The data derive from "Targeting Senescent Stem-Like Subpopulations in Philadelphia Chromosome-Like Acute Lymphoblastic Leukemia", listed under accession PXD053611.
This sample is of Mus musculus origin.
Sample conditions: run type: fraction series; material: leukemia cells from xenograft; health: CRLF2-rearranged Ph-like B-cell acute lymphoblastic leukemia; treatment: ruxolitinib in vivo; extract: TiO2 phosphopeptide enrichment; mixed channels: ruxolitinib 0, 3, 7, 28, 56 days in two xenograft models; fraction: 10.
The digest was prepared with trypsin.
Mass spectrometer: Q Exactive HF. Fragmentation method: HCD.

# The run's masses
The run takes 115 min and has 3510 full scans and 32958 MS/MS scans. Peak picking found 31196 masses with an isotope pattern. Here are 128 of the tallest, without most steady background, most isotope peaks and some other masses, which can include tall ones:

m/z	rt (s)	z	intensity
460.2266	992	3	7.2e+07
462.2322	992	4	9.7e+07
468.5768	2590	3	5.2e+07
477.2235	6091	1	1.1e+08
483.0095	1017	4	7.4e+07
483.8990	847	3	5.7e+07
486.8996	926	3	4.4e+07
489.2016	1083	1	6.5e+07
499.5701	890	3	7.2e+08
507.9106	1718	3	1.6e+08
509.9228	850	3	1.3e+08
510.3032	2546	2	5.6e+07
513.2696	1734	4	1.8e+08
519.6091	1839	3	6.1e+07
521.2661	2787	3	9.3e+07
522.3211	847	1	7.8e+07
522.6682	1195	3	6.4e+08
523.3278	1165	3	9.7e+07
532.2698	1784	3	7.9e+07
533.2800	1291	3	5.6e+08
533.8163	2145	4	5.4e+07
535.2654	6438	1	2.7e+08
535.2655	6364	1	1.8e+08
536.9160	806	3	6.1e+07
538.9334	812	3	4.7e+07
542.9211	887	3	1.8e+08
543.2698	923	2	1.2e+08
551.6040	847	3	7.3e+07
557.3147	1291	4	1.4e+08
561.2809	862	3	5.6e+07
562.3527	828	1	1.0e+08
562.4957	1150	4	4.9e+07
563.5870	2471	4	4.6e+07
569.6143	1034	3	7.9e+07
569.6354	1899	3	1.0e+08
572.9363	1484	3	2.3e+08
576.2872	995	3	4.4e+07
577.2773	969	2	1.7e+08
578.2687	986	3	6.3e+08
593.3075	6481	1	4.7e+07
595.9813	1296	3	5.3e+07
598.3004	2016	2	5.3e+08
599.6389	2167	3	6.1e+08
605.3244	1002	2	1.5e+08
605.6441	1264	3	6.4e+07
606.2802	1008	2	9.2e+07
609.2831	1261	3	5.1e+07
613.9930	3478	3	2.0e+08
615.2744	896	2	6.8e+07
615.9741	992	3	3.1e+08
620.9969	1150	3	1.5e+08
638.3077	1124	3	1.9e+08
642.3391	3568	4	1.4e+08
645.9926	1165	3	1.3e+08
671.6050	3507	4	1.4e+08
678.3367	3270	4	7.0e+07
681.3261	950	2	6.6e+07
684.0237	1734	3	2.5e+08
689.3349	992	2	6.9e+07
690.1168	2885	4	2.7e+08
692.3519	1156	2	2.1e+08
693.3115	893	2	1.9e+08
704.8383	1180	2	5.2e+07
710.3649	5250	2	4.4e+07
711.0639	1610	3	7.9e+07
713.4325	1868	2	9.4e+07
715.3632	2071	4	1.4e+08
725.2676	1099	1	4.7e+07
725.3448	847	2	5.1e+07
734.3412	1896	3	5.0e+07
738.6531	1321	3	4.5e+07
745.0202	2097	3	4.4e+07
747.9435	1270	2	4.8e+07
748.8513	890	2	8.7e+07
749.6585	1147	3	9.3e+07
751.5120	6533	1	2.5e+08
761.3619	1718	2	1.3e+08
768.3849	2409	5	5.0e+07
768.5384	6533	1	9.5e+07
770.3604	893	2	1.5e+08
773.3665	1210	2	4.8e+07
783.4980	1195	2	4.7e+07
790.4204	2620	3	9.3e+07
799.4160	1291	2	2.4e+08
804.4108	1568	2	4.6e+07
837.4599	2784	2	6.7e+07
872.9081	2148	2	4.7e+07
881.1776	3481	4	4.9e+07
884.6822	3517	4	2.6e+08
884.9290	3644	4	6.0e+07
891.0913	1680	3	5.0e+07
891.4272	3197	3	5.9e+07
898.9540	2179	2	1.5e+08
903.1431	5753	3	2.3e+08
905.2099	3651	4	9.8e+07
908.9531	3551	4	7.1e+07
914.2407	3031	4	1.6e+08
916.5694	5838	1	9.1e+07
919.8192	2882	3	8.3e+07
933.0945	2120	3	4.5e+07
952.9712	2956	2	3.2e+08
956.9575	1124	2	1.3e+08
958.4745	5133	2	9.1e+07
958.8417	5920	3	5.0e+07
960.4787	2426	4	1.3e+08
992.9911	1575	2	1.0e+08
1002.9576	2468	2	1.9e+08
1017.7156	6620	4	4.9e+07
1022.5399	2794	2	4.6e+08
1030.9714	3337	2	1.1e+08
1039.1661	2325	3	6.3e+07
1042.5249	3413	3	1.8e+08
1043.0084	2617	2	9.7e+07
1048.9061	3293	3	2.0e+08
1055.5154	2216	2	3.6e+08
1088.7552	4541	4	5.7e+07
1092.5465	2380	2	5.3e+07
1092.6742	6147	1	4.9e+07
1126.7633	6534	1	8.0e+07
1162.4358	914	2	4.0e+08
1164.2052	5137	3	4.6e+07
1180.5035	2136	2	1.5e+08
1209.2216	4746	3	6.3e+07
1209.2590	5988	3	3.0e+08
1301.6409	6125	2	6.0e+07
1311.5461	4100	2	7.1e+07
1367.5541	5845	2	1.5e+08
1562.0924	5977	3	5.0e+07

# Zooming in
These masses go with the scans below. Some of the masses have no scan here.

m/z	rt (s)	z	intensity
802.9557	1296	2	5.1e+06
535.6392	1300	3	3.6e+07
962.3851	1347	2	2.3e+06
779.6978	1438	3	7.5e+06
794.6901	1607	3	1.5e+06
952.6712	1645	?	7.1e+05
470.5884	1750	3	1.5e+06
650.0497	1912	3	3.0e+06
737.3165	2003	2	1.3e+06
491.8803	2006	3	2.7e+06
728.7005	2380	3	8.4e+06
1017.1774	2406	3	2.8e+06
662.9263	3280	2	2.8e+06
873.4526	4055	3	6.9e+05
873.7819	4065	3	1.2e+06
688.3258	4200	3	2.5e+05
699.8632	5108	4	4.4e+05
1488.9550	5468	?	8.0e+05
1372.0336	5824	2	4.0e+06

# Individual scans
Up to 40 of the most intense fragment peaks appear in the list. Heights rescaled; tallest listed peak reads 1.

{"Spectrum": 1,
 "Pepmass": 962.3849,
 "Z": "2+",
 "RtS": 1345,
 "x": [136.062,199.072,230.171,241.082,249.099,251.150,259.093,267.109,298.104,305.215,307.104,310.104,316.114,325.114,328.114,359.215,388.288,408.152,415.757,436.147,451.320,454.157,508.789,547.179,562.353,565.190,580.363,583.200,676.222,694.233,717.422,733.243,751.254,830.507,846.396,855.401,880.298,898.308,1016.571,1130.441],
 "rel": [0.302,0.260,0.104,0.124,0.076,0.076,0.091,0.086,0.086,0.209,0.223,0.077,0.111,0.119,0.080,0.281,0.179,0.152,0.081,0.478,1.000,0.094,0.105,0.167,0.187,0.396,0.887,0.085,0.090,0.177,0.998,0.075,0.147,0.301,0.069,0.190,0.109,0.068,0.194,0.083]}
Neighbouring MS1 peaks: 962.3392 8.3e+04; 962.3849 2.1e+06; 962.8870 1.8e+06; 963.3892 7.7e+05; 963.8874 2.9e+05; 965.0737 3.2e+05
Peptide call: (ac)-MDFRT(ph)TC(cam)EET(ph)K(tmtpro)
Estimated probability: 25%
Other contenders: (ac)-MDFRTT(ph)C(cam)EET(ph)K(tmtpro), probability 20%; (ac)-MDFRT(ph)T(ph)C(cam)EETK(tmtpro), probability 10%
The site of the modification is ambiguous.
Matched peaks under the best match:
| m/z | ion |
|---|---|
| 305.215 | intact tag |
| 408.152 | a3 |
| 436.147 | b3 |
| 451.320 | y1 |

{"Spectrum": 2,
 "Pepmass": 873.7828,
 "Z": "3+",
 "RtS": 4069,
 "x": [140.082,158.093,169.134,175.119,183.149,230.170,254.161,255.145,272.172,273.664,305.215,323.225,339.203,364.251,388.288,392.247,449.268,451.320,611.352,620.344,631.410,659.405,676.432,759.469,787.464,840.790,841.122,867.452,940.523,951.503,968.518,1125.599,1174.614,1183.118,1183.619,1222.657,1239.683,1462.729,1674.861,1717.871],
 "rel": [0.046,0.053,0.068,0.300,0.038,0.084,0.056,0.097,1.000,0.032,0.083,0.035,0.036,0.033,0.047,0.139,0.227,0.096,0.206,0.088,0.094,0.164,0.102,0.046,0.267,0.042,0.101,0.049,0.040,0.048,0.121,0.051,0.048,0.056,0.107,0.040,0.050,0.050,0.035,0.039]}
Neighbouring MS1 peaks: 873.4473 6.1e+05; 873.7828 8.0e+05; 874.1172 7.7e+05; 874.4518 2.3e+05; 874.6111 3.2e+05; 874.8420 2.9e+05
Peptide call: (tmtpro)-SGPLQPVNS(ph)DSALNSRPLEPR picked at isotope +1
Estimated probability: 90%
Matched peaks:
| m/z | ion |
|---|---|
| 158.093 | y1-NH3 |
| 175.119 | y1 |
| 254.161 | y2-H2O |
| 255.145 | y2-NH3 |
| 272.172 | y2 |
| 305.215 | intact tag |
| 339.203 | internal PLQ |
| 364.251 | a1 |
| 392.247 | b1 |
| 449.268 | b2 |
| 611.352 | y5 |
| 620.344 | y11²⁺ |
| 631.410 | a4 |
| 659.405 | b4 |
| 759.469 | a5 |
| 787.464 | b5 |
| 840.790 | precursor-H3PO4³⁺ |
| 841.122 | precursor-H3PO4³⁺ isotope |
| 867.452 | precursor-H2O³⁺ |
| 951.503 | y8-NH3 |
| 1222.657 | y11-NH3 |
| 1239.683 | y11 |

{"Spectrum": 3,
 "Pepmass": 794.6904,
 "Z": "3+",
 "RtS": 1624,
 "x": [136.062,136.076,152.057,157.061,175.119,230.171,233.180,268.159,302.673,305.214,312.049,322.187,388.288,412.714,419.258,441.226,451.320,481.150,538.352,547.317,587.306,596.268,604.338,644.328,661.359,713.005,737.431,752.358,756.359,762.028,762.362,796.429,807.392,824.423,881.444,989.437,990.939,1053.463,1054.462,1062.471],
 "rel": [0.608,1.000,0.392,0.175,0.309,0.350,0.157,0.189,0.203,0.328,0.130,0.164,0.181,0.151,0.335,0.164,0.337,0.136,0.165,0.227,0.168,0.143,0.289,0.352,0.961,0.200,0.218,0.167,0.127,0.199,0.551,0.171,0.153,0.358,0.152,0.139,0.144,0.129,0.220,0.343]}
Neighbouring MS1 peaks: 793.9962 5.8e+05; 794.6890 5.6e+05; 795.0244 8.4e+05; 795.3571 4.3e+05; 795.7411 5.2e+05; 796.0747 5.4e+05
Peptide call: (tmtpro)-NQGGYGGSSSSSSYGS(ph)GRRF
Estimated probability: 25%
Other contenders: (tmtpro)-NQGGYGGSSSSSS(ph)YGSGRRF, probability 15%; (tmtpro)-NQGGYGGSSSSS(ph)SYGSGRRF, probability 10%; (tmtpro)-NQGGYGGS(ph)SSSSSYGSGRRF, probability 10%
The site of the modification is ambiguous.
Matched peaks under the best match:
| m/z | ion |
|---|---|
| 136.076 | Y immonium |
| 268.159 | y4²⁺ |
| 302.673 | y5-H3PO4²⁺ |
| 305.214 | intact tag |
| 322.187 | y2 |
| 412.714 | y7-H3PO4²⁺ |
| 419.258 | b1 |
| 547.317 | b2 |
| 587.306 | b3-NH3 |
| 604.338 | b3 |
| 644.328 | b4-NH3 |
| 661.359 | b4 |
| 762.028 | precursor-H3PO4³⁺ |
| 796.429 | a5 |
| 807.392 | b5-NH3 |
| 824.423 | b5 |
| 881.444 | b6 |

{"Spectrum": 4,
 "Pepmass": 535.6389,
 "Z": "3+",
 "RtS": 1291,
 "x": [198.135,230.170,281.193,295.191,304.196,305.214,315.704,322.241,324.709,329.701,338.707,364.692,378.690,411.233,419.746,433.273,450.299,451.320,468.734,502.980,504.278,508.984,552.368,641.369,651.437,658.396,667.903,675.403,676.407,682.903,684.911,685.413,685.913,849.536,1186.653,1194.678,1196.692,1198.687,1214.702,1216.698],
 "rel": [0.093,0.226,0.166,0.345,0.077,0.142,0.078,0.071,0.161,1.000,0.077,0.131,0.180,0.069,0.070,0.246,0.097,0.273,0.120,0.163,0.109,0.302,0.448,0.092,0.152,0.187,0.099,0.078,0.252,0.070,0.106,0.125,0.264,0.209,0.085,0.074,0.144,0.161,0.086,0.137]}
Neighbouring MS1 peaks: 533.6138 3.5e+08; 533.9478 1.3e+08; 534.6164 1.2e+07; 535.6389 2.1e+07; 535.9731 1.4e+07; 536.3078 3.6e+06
Peptide call: (tmtpro)-QRS(ph)PTVTK(tmtpro)
Estimated probability: 98%
Matched peaks:
| m/z | ion |
|---|---|
| 295.191 | b2²⁺ |
| 305.214 | intact tag |
| 329.701 | b3-H3PO4²⁺ |
| 378.690 | b3²⁺ |
| 433.273 | b1 |
| 451.320 | y1 |
| 468.734 | b5-H2O²⁺ |
| 502.980 | precursor-H3PO4³⁺ |
| 552.368 | y2 |
| 651.437 | y3 |
| 658.396 | b3-H3PO4 |
| 849.536 | y5 |

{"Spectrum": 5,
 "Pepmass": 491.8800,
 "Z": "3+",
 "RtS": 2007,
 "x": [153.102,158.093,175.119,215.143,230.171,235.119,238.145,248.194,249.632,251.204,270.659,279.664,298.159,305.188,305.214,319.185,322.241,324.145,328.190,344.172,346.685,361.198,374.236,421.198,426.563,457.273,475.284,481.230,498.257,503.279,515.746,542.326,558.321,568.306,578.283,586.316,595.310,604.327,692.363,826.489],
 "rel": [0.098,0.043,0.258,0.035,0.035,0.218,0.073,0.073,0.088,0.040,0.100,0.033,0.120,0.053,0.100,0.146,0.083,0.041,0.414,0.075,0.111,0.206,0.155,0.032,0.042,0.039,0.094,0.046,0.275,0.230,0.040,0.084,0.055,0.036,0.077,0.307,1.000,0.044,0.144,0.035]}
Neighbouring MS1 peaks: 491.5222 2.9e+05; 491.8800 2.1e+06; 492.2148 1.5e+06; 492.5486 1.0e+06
Peptide call: (tmtpro)-S(ph)ET(ph)PPHWR
Estimated probability: 99%
Matched peaks:
| m/z | ion |
|---|---|
| 158.093 | y1-NH3 |
| 175.119 | y1 |
| 235.119 | internal PH |
| 249.632 | y3²⁺ |
| 298.159 | y4²⁺ |
| 305.214 | intact tag |
| 324.145 | internal HW |
| 344.172 | y2-NH3 |
| 346.685 | y5²⁺ |
| 361.198 | y2 |
| 421.198 | internal PHW |
| 481.230 | y3-NH3 |
| 498.257 | y3 |
| 503.279 | b2-H3PO4 |
| 578.283 | y4-NH3 |
| 595.310 | y4 |
| 692.363 | y5 |

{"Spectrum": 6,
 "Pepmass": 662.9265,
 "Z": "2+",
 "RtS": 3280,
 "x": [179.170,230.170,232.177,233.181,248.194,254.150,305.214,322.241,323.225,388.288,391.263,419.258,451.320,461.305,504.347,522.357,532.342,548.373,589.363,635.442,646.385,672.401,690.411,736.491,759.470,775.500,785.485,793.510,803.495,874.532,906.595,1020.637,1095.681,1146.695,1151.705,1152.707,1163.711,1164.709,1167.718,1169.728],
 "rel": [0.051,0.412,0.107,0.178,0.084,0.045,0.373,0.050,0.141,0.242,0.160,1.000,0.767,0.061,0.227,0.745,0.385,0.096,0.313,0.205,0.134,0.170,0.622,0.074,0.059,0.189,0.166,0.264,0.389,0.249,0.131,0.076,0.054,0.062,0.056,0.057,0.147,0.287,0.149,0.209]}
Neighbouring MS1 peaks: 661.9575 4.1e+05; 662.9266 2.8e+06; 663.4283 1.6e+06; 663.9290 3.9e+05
Peptide call: (tmtpro)-NLGTIAK(tmtpro)
Estimated probability: 99%
Matched peaks:
| m/z | ion |
|---|---|
| 305.214 | intact tag |
| 391.263 | a1 |
| 419.258 | b1 |
| 451.320 | y1 |
| 504.347 | a2 |
| 522.357 | y2 |
| 532.342 | b2 |
| 589.363 | b3 |
| 635.442 | y3 |
| 672.401 | b4-H2O |
| 690.411 | b4 |
| 736.491 | y4 |
| 775.500 | y5-H2O |
| 785.485 | b5-H2O |
| 793.510 | y5 |
| 803.495 | b5 |
| 874.532 | b6 |
| 906.595 | y6 |

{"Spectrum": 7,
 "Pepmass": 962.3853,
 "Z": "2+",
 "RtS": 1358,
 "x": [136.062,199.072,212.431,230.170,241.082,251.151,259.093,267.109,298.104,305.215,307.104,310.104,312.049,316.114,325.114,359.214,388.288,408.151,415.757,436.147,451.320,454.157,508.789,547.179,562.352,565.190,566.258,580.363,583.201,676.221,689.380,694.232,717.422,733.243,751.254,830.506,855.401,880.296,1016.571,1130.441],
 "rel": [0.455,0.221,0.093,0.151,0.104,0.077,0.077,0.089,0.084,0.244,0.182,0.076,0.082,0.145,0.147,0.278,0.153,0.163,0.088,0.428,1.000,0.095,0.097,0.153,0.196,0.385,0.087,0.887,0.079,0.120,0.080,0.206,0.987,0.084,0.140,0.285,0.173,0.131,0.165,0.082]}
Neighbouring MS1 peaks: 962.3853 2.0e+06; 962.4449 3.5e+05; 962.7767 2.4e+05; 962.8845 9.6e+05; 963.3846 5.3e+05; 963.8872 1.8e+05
Peptide call: (ac)-MDFRT(ph)TC(cam)EET(ph)K(tmtpro)
Estimated probability: 25%
Other contenders: (ac)-MDFRTT(ph)C(cam)EET(ph)K(tmtpro), probability 25%; (ac)-MDFRT(ph)T(ph)C(cam)EETK(tmtpro), probability 5%
The site of the modification is ambiguous.
Matched peaks under the best match:
| m/z | ion |
|---|---|
| 305.215 | intact tag |
| 408.151 | a3 |
| 436.147 | b3 |
| 451.320 | y1 |

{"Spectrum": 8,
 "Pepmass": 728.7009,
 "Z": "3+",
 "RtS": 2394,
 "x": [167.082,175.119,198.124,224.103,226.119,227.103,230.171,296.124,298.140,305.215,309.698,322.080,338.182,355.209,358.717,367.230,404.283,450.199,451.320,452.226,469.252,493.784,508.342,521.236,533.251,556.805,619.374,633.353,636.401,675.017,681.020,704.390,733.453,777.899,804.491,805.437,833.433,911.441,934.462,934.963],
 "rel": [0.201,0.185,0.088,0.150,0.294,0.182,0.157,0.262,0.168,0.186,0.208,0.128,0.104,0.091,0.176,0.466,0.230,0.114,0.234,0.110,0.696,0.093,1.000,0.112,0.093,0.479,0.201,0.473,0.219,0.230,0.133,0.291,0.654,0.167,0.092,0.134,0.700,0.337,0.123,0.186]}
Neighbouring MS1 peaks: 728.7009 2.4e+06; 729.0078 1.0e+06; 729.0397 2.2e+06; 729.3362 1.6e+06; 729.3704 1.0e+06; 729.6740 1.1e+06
Peptide call: no confident match

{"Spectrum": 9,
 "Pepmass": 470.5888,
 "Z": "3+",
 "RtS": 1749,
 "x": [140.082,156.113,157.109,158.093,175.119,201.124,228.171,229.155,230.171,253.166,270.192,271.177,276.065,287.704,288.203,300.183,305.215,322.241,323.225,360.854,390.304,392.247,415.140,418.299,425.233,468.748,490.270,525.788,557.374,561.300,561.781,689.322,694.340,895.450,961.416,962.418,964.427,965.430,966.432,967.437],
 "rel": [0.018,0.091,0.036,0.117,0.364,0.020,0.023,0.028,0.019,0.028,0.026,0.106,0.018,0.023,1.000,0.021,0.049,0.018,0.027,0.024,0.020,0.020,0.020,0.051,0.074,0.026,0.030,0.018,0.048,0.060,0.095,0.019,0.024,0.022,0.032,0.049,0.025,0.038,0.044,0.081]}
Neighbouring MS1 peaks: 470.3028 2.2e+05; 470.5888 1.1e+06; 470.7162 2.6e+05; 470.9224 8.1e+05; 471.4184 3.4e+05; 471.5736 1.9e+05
Peptide call: (tmtpro)-LRC(cam)DSADLR
Estimated probability: 99%
Matched peaks:
| m/z | ion |
|---|---|
| 157.109 | y1-H2O |
| 158.093 | y1-NH3 |
| 175.119 | y1 |
| 270.192 | y2-H2O |
| 271.177 | y2-NH3 |
| 276.065 | internal C(cam)D |
| 287.704 | b2²⁺ |
| 288.203 | y2 |
| 305.215 | intact tag |
| 390.304 | a1 |
| 418.299 | b1 |
| 425.233 | b4²⁺ |
| 468.748 | b5²⁺ |
| 557.374 | b2-NH3 |
| 561.300 | y5 |
| 561.781 | b7²⁺ |

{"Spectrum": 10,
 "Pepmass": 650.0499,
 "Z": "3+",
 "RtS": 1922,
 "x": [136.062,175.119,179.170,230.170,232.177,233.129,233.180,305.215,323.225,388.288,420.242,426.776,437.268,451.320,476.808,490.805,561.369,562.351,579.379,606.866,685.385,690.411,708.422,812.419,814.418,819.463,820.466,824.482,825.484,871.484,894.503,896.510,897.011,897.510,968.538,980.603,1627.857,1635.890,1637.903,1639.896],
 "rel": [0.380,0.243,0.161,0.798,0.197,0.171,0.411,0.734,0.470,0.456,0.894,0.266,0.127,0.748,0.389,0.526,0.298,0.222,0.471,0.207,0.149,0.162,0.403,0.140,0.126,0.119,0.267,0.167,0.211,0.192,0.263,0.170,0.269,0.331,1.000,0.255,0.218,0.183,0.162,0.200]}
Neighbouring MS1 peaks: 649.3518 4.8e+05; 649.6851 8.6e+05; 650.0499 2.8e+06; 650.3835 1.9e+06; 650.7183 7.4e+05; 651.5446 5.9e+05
Peptide call: (tmtpro)-DK(tmtpro)QPYEQK(tmtpro)
Estimated probability: 99%
Matched peaks:
| m/z | ion |
|---|---|
| 305.215 | intact tag |
| 420.242 | b1 |
| 426.776 | b2²⁺ |
| 451.320 | y1 |
| 490.805 | b3²⁺ |
| 561.369 | y2-H2O |
| 562.351 | y2-NH3 |
| 579.379 | y2 |
| 685.385 | b6²⁺ |
| 690.411 | y3-H2O |
| 708.422 | y3 |
| 871.484 | y4 |
| 968.538 | y5 |
| 980.603 | b3 |

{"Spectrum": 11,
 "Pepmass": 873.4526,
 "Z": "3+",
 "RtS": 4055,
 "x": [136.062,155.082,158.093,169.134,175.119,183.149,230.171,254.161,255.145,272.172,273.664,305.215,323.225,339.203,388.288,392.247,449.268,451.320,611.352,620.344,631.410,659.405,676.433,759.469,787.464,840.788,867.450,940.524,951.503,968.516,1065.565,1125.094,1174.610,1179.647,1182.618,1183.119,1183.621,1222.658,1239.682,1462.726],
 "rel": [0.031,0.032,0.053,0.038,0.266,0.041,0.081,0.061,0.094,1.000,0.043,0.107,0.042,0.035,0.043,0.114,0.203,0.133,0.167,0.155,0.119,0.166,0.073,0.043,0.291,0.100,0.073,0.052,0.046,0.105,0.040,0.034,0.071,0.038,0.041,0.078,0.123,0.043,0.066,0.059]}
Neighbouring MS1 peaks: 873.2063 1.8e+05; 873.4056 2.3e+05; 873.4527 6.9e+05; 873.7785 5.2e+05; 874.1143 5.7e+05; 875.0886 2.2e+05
Peptide call: (tmtpro)-SGPLQPVNS(ph)DSALNSRPLEPR
Estimated probability: 90%
Matched peaks:
| m/z | ion |
|---|---|
| 155.082 | internal GP |
| 158.093 | y1-NH3 |
| 175.119 | y1 |
| 254.161 | y2-H2O |
| 255.145 | y2-NH3 |
| 272.172 | y2 |
| 305.215 | intact tag |
| 339.203 | internal PLQ |
| 392.247 | b1 |
| 449.268 | b2 |
| 611.352 | y5 |
| 620.344 | y11²⁺ |
| 631.410 | a4 |
| 659.405 | b4 |
| 759.469 | a5 |
| 787.464 | b5 |
| 840.788 | precursor-H3PO4³⁺ |
| 867.450 | precursor-H2O³⁺ |
| 951.503 | y8-NH3 |
| 1125.094 | b19-H3PO4²⁺ |
| 1222.658 | y11-NH3 |
| 1239.682 | y11 |

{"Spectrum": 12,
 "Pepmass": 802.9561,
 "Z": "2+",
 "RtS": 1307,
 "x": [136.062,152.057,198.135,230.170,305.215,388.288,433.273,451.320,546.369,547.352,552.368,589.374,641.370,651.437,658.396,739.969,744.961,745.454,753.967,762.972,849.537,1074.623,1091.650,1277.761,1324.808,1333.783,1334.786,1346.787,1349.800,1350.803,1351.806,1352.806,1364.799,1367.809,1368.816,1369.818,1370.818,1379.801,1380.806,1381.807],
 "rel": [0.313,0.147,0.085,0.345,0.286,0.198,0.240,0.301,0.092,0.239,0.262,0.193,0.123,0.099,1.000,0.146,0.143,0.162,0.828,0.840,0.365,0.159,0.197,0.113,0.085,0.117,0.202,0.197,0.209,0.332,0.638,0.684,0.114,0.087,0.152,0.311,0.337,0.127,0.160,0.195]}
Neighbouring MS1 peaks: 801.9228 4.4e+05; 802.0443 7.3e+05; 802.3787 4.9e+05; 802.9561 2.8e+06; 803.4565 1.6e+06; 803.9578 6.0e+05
The same neutral mass as scan 4, in a different charge state and at about the same time. The peaks in common include that scan's b1, y1, y2, y3 and y5.
Peptide call: (tmtpro)-QRS(ph)PTVTK(tmtpro)
Estimated probability: 99%
Matched peaks:
| m/z | ion |
|---|---|
| 305.215 | intact tag |
| 433.273 | b1 |
| 451.320 | y1 |
| 552.368 | y2 |
| 589.374 | b2 |
| 651.437 | y3 |
| 658.396 | b3-H3PO4 |
| 753.967 | precursor-H3PO4²⁺ |
| 849.537 | y5 |

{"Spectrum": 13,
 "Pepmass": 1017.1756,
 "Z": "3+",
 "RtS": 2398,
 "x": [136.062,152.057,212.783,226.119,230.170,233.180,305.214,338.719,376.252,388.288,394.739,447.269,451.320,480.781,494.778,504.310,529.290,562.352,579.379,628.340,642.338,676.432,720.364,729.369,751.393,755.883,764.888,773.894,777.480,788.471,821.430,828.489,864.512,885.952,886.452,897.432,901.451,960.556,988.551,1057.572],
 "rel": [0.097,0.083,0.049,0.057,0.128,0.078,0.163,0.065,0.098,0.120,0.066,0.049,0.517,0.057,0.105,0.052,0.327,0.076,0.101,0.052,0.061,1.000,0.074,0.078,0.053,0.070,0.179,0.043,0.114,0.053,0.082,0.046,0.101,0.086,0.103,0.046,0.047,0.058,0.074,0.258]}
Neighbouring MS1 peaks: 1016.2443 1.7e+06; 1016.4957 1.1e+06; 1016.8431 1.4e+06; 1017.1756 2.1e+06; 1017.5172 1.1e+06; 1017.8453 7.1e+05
Peptide call: (tmtpro)-AQQRAES(ph)PETSAVESTQSTPQK(tmtpro) picked at isotope +1
Estimated probability: 98%
Matched peaks:
| m/z | ion |
|---|---|
| 226.119 | internal PQ |
| 305.214 | intact tag |
| 338.719 | y3²⁺ |
| 376.252 | b1 |
| 394.739 | b4²⁺ |
| 451.320 | y1 |
| 494.778 | b6²⁺ |
| 504.310 | b2 |
| 529.290 | b7-H3PO4²⁺ |
| 562.352 | y2-NH3 |
| 579.379 | y2 |
| 642.338 | b9-H3PO4²⁺ |
| 676.432 | y3 |
| 777.480 | y4 |
| 788.471 | b4 |
| 821.430 | b13-H3PO4²⁺ |
| 864.512 | y5 |
| 885.952 | b14-H3PO4²⁺ |
| 886.452 | b14-H3PO4²⁺ isotope |
| 960.556 | a6 |
| 988.551 | b6 |
| 1057.572 | b7-H3PO4 |

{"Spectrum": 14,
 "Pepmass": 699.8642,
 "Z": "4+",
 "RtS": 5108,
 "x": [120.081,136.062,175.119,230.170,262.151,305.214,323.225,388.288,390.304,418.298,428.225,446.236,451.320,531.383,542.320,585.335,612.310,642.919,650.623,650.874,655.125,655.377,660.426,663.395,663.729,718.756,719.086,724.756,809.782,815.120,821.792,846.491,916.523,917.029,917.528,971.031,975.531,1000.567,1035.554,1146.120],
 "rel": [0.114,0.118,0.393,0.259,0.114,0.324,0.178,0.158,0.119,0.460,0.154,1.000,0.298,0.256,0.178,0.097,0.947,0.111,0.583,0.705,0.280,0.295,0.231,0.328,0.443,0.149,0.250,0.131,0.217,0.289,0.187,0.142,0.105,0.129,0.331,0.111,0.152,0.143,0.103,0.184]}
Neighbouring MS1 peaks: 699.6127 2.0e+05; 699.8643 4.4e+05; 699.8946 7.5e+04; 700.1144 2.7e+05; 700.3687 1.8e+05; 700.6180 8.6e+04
Peptide call: (tmtpro)-LLEGEEERLK(tmtpro)LS(ph)PS(ph)PSSR picked at isotope +1
Estimated probability: 98%
Matched peaks:
| m/z | ion |
|---|---|
| 175.119 | y1 |
| 262.151 | y2 |
| 305.214 | intact tag |
| 390.304 | a1 |
| 418.298 | b1 |
| 428.225 | y4-H2O |
| 446.236 | y4 |
| 531.383 | b2 |
| 612.310 | y6-H3PO4 |
| 660.426 | b3 |
| 846.491 | b5 |
| 975.531 | b6 |

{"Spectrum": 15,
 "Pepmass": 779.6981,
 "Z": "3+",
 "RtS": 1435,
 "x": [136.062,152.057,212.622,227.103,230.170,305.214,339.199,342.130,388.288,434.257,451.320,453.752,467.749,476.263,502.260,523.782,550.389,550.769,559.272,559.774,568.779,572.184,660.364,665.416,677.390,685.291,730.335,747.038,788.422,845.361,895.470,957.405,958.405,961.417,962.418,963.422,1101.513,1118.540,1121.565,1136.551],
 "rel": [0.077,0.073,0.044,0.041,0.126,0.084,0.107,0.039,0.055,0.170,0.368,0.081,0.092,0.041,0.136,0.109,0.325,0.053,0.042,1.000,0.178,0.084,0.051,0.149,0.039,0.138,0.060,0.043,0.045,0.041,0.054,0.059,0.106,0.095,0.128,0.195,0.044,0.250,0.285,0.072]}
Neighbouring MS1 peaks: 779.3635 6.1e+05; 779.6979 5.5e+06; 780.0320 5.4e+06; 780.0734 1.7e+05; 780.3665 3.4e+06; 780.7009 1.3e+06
Peptide call: (tmtpro)-ESRQES(ph)DPEDDDVK(tmtpro)
Estimated probability: 99%
Matched peaks:
| m/z | ion |
|---|---|
| 227.103 | internal PE |
| 305.214 | intact tag |
| 339.199 | b3²⁺ |
| 342.130 | internal DPE |
| 434.257 | b1 |
| 451.320 | y1 |
| 467.749 | b5²⁺ |
| 502.260 | b6-H3PO4²⁺ |
| 550.389 | y2 |
| 559.774 | b7-H3PO4²⁺ |
| 572.184 | internal PEDDD |
| 660.364 | b3-NH3 |
| 665.416 | y3 |
| 677.390 | b3 |
| 730.335 | b10-H3PO4²⁺ |
| 747.038 | precursor-H3PO4³⁺ |
| 788.422 | b4-NH3 |
| 845.361 | b12-H3PO4²⁺ |
| 895.470 | y5 |
| 1118.540 | b7-H3PO4 |
| 1121.565 | y7 |

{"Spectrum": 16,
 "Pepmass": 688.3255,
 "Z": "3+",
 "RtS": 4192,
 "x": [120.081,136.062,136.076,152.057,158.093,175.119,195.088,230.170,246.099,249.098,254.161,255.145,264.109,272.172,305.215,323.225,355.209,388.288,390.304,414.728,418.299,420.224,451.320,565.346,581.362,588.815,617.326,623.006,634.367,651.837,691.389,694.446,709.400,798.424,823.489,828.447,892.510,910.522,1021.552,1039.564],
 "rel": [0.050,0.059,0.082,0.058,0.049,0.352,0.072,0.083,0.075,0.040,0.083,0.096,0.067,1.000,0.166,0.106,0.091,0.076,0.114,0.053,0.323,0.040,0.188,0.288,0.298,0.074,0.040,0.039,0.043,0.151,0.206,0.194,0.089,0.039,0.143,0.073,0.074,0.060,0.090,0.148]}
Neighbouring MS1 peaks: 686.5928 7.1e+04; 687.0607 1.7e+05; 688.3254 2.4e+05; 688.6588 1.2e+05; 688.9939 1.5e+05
Peptide call: (tmtpro)-IYLESEHGS(ph)PLT(ph)PR
Estimated probability: 99%
Matched peaks:
| m/z | ion |
|---|---|
| 136.076 | Y immonium |
| 158.093 | y1-NH3 |
| 175.119 | y1 |
| 195.088 | internal HG |
| 254.161 | y2-H2O |
| 255.145 | y2-NH3 |
| 272.172 | y2 |
| 305.215 | intact tag |
| 355.209 | y3-H3PO4 |
| 390.304 | a1 |
| 418.299 | b1 |
| 565.346 | y5-H3PO4 |
| 581.362 | b2 |
| 588.815 | b7²⁺ |
| 617.326 | b8²⁺ |
| 651.837 | b9-H3PO4²⁺ |
| 694.446 | b3 |
| 823.489 | b4 |
| 892.510 | b5-H2O |
| 910.522 | b5 |
| 1021.552 | b6-H2O |
| 1039.564 | b6 |

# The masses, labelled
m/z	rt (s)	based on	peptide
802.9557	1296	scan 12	(tmtpro)-QRS(ph)PTVTK(tmtpro)
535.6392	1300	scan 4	(tmtpro)-QRS(ph)PTVTK(tmtpro)
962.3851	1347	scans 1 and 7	(ac)-MDFRT(ph)TC(cam)EET(ph)K(tmtpro) (only a guess)
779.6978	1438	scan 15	(tmtpro)-ESRQES(ph)DPEDDDVK(tmtpro)
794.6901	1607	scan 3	(tmtpro)-NQGGYGGSSSSSSYGS(ph)GRRF (only a guess)
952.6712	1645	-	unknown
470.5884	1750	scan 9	(tmtpro)-LRC(cam)DSADLR
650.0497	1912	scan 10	(tmtpro)-DK(tmtpro)QPYEQK(tmtpro)
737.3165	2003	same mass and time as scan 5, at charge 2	(tmtpro)-S(ph)ET(ph)PPHWR
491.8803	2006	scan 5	(tmtpro)-S(ph)ET(ph)PPHWR
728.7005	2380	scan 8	unknown
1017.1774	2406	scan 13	(tmtpro)-AQQRAES(ph)PETSAVESTQSTPQK(tmtpro) picked at isotope +1
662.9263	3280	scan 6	(tmtpro)-NLGTIAK(tmtpro)
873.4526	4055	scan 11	(tmtpro)-SGPLQPVNS(ph)DSALNSRPLEPR
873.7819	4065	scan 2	(tmtpro)-SGPLQPVNS(ph)DSALNSRPLEPR picked at isotope +1
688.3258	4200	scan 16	(tmtpro)-IYLESEHGS(ph)PLT(ph)PR
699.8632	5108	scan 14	(tmtpro)-LLEGEEERLK(tmtpro)LS(ph)PS(ph)PSSR picked at isotope +1
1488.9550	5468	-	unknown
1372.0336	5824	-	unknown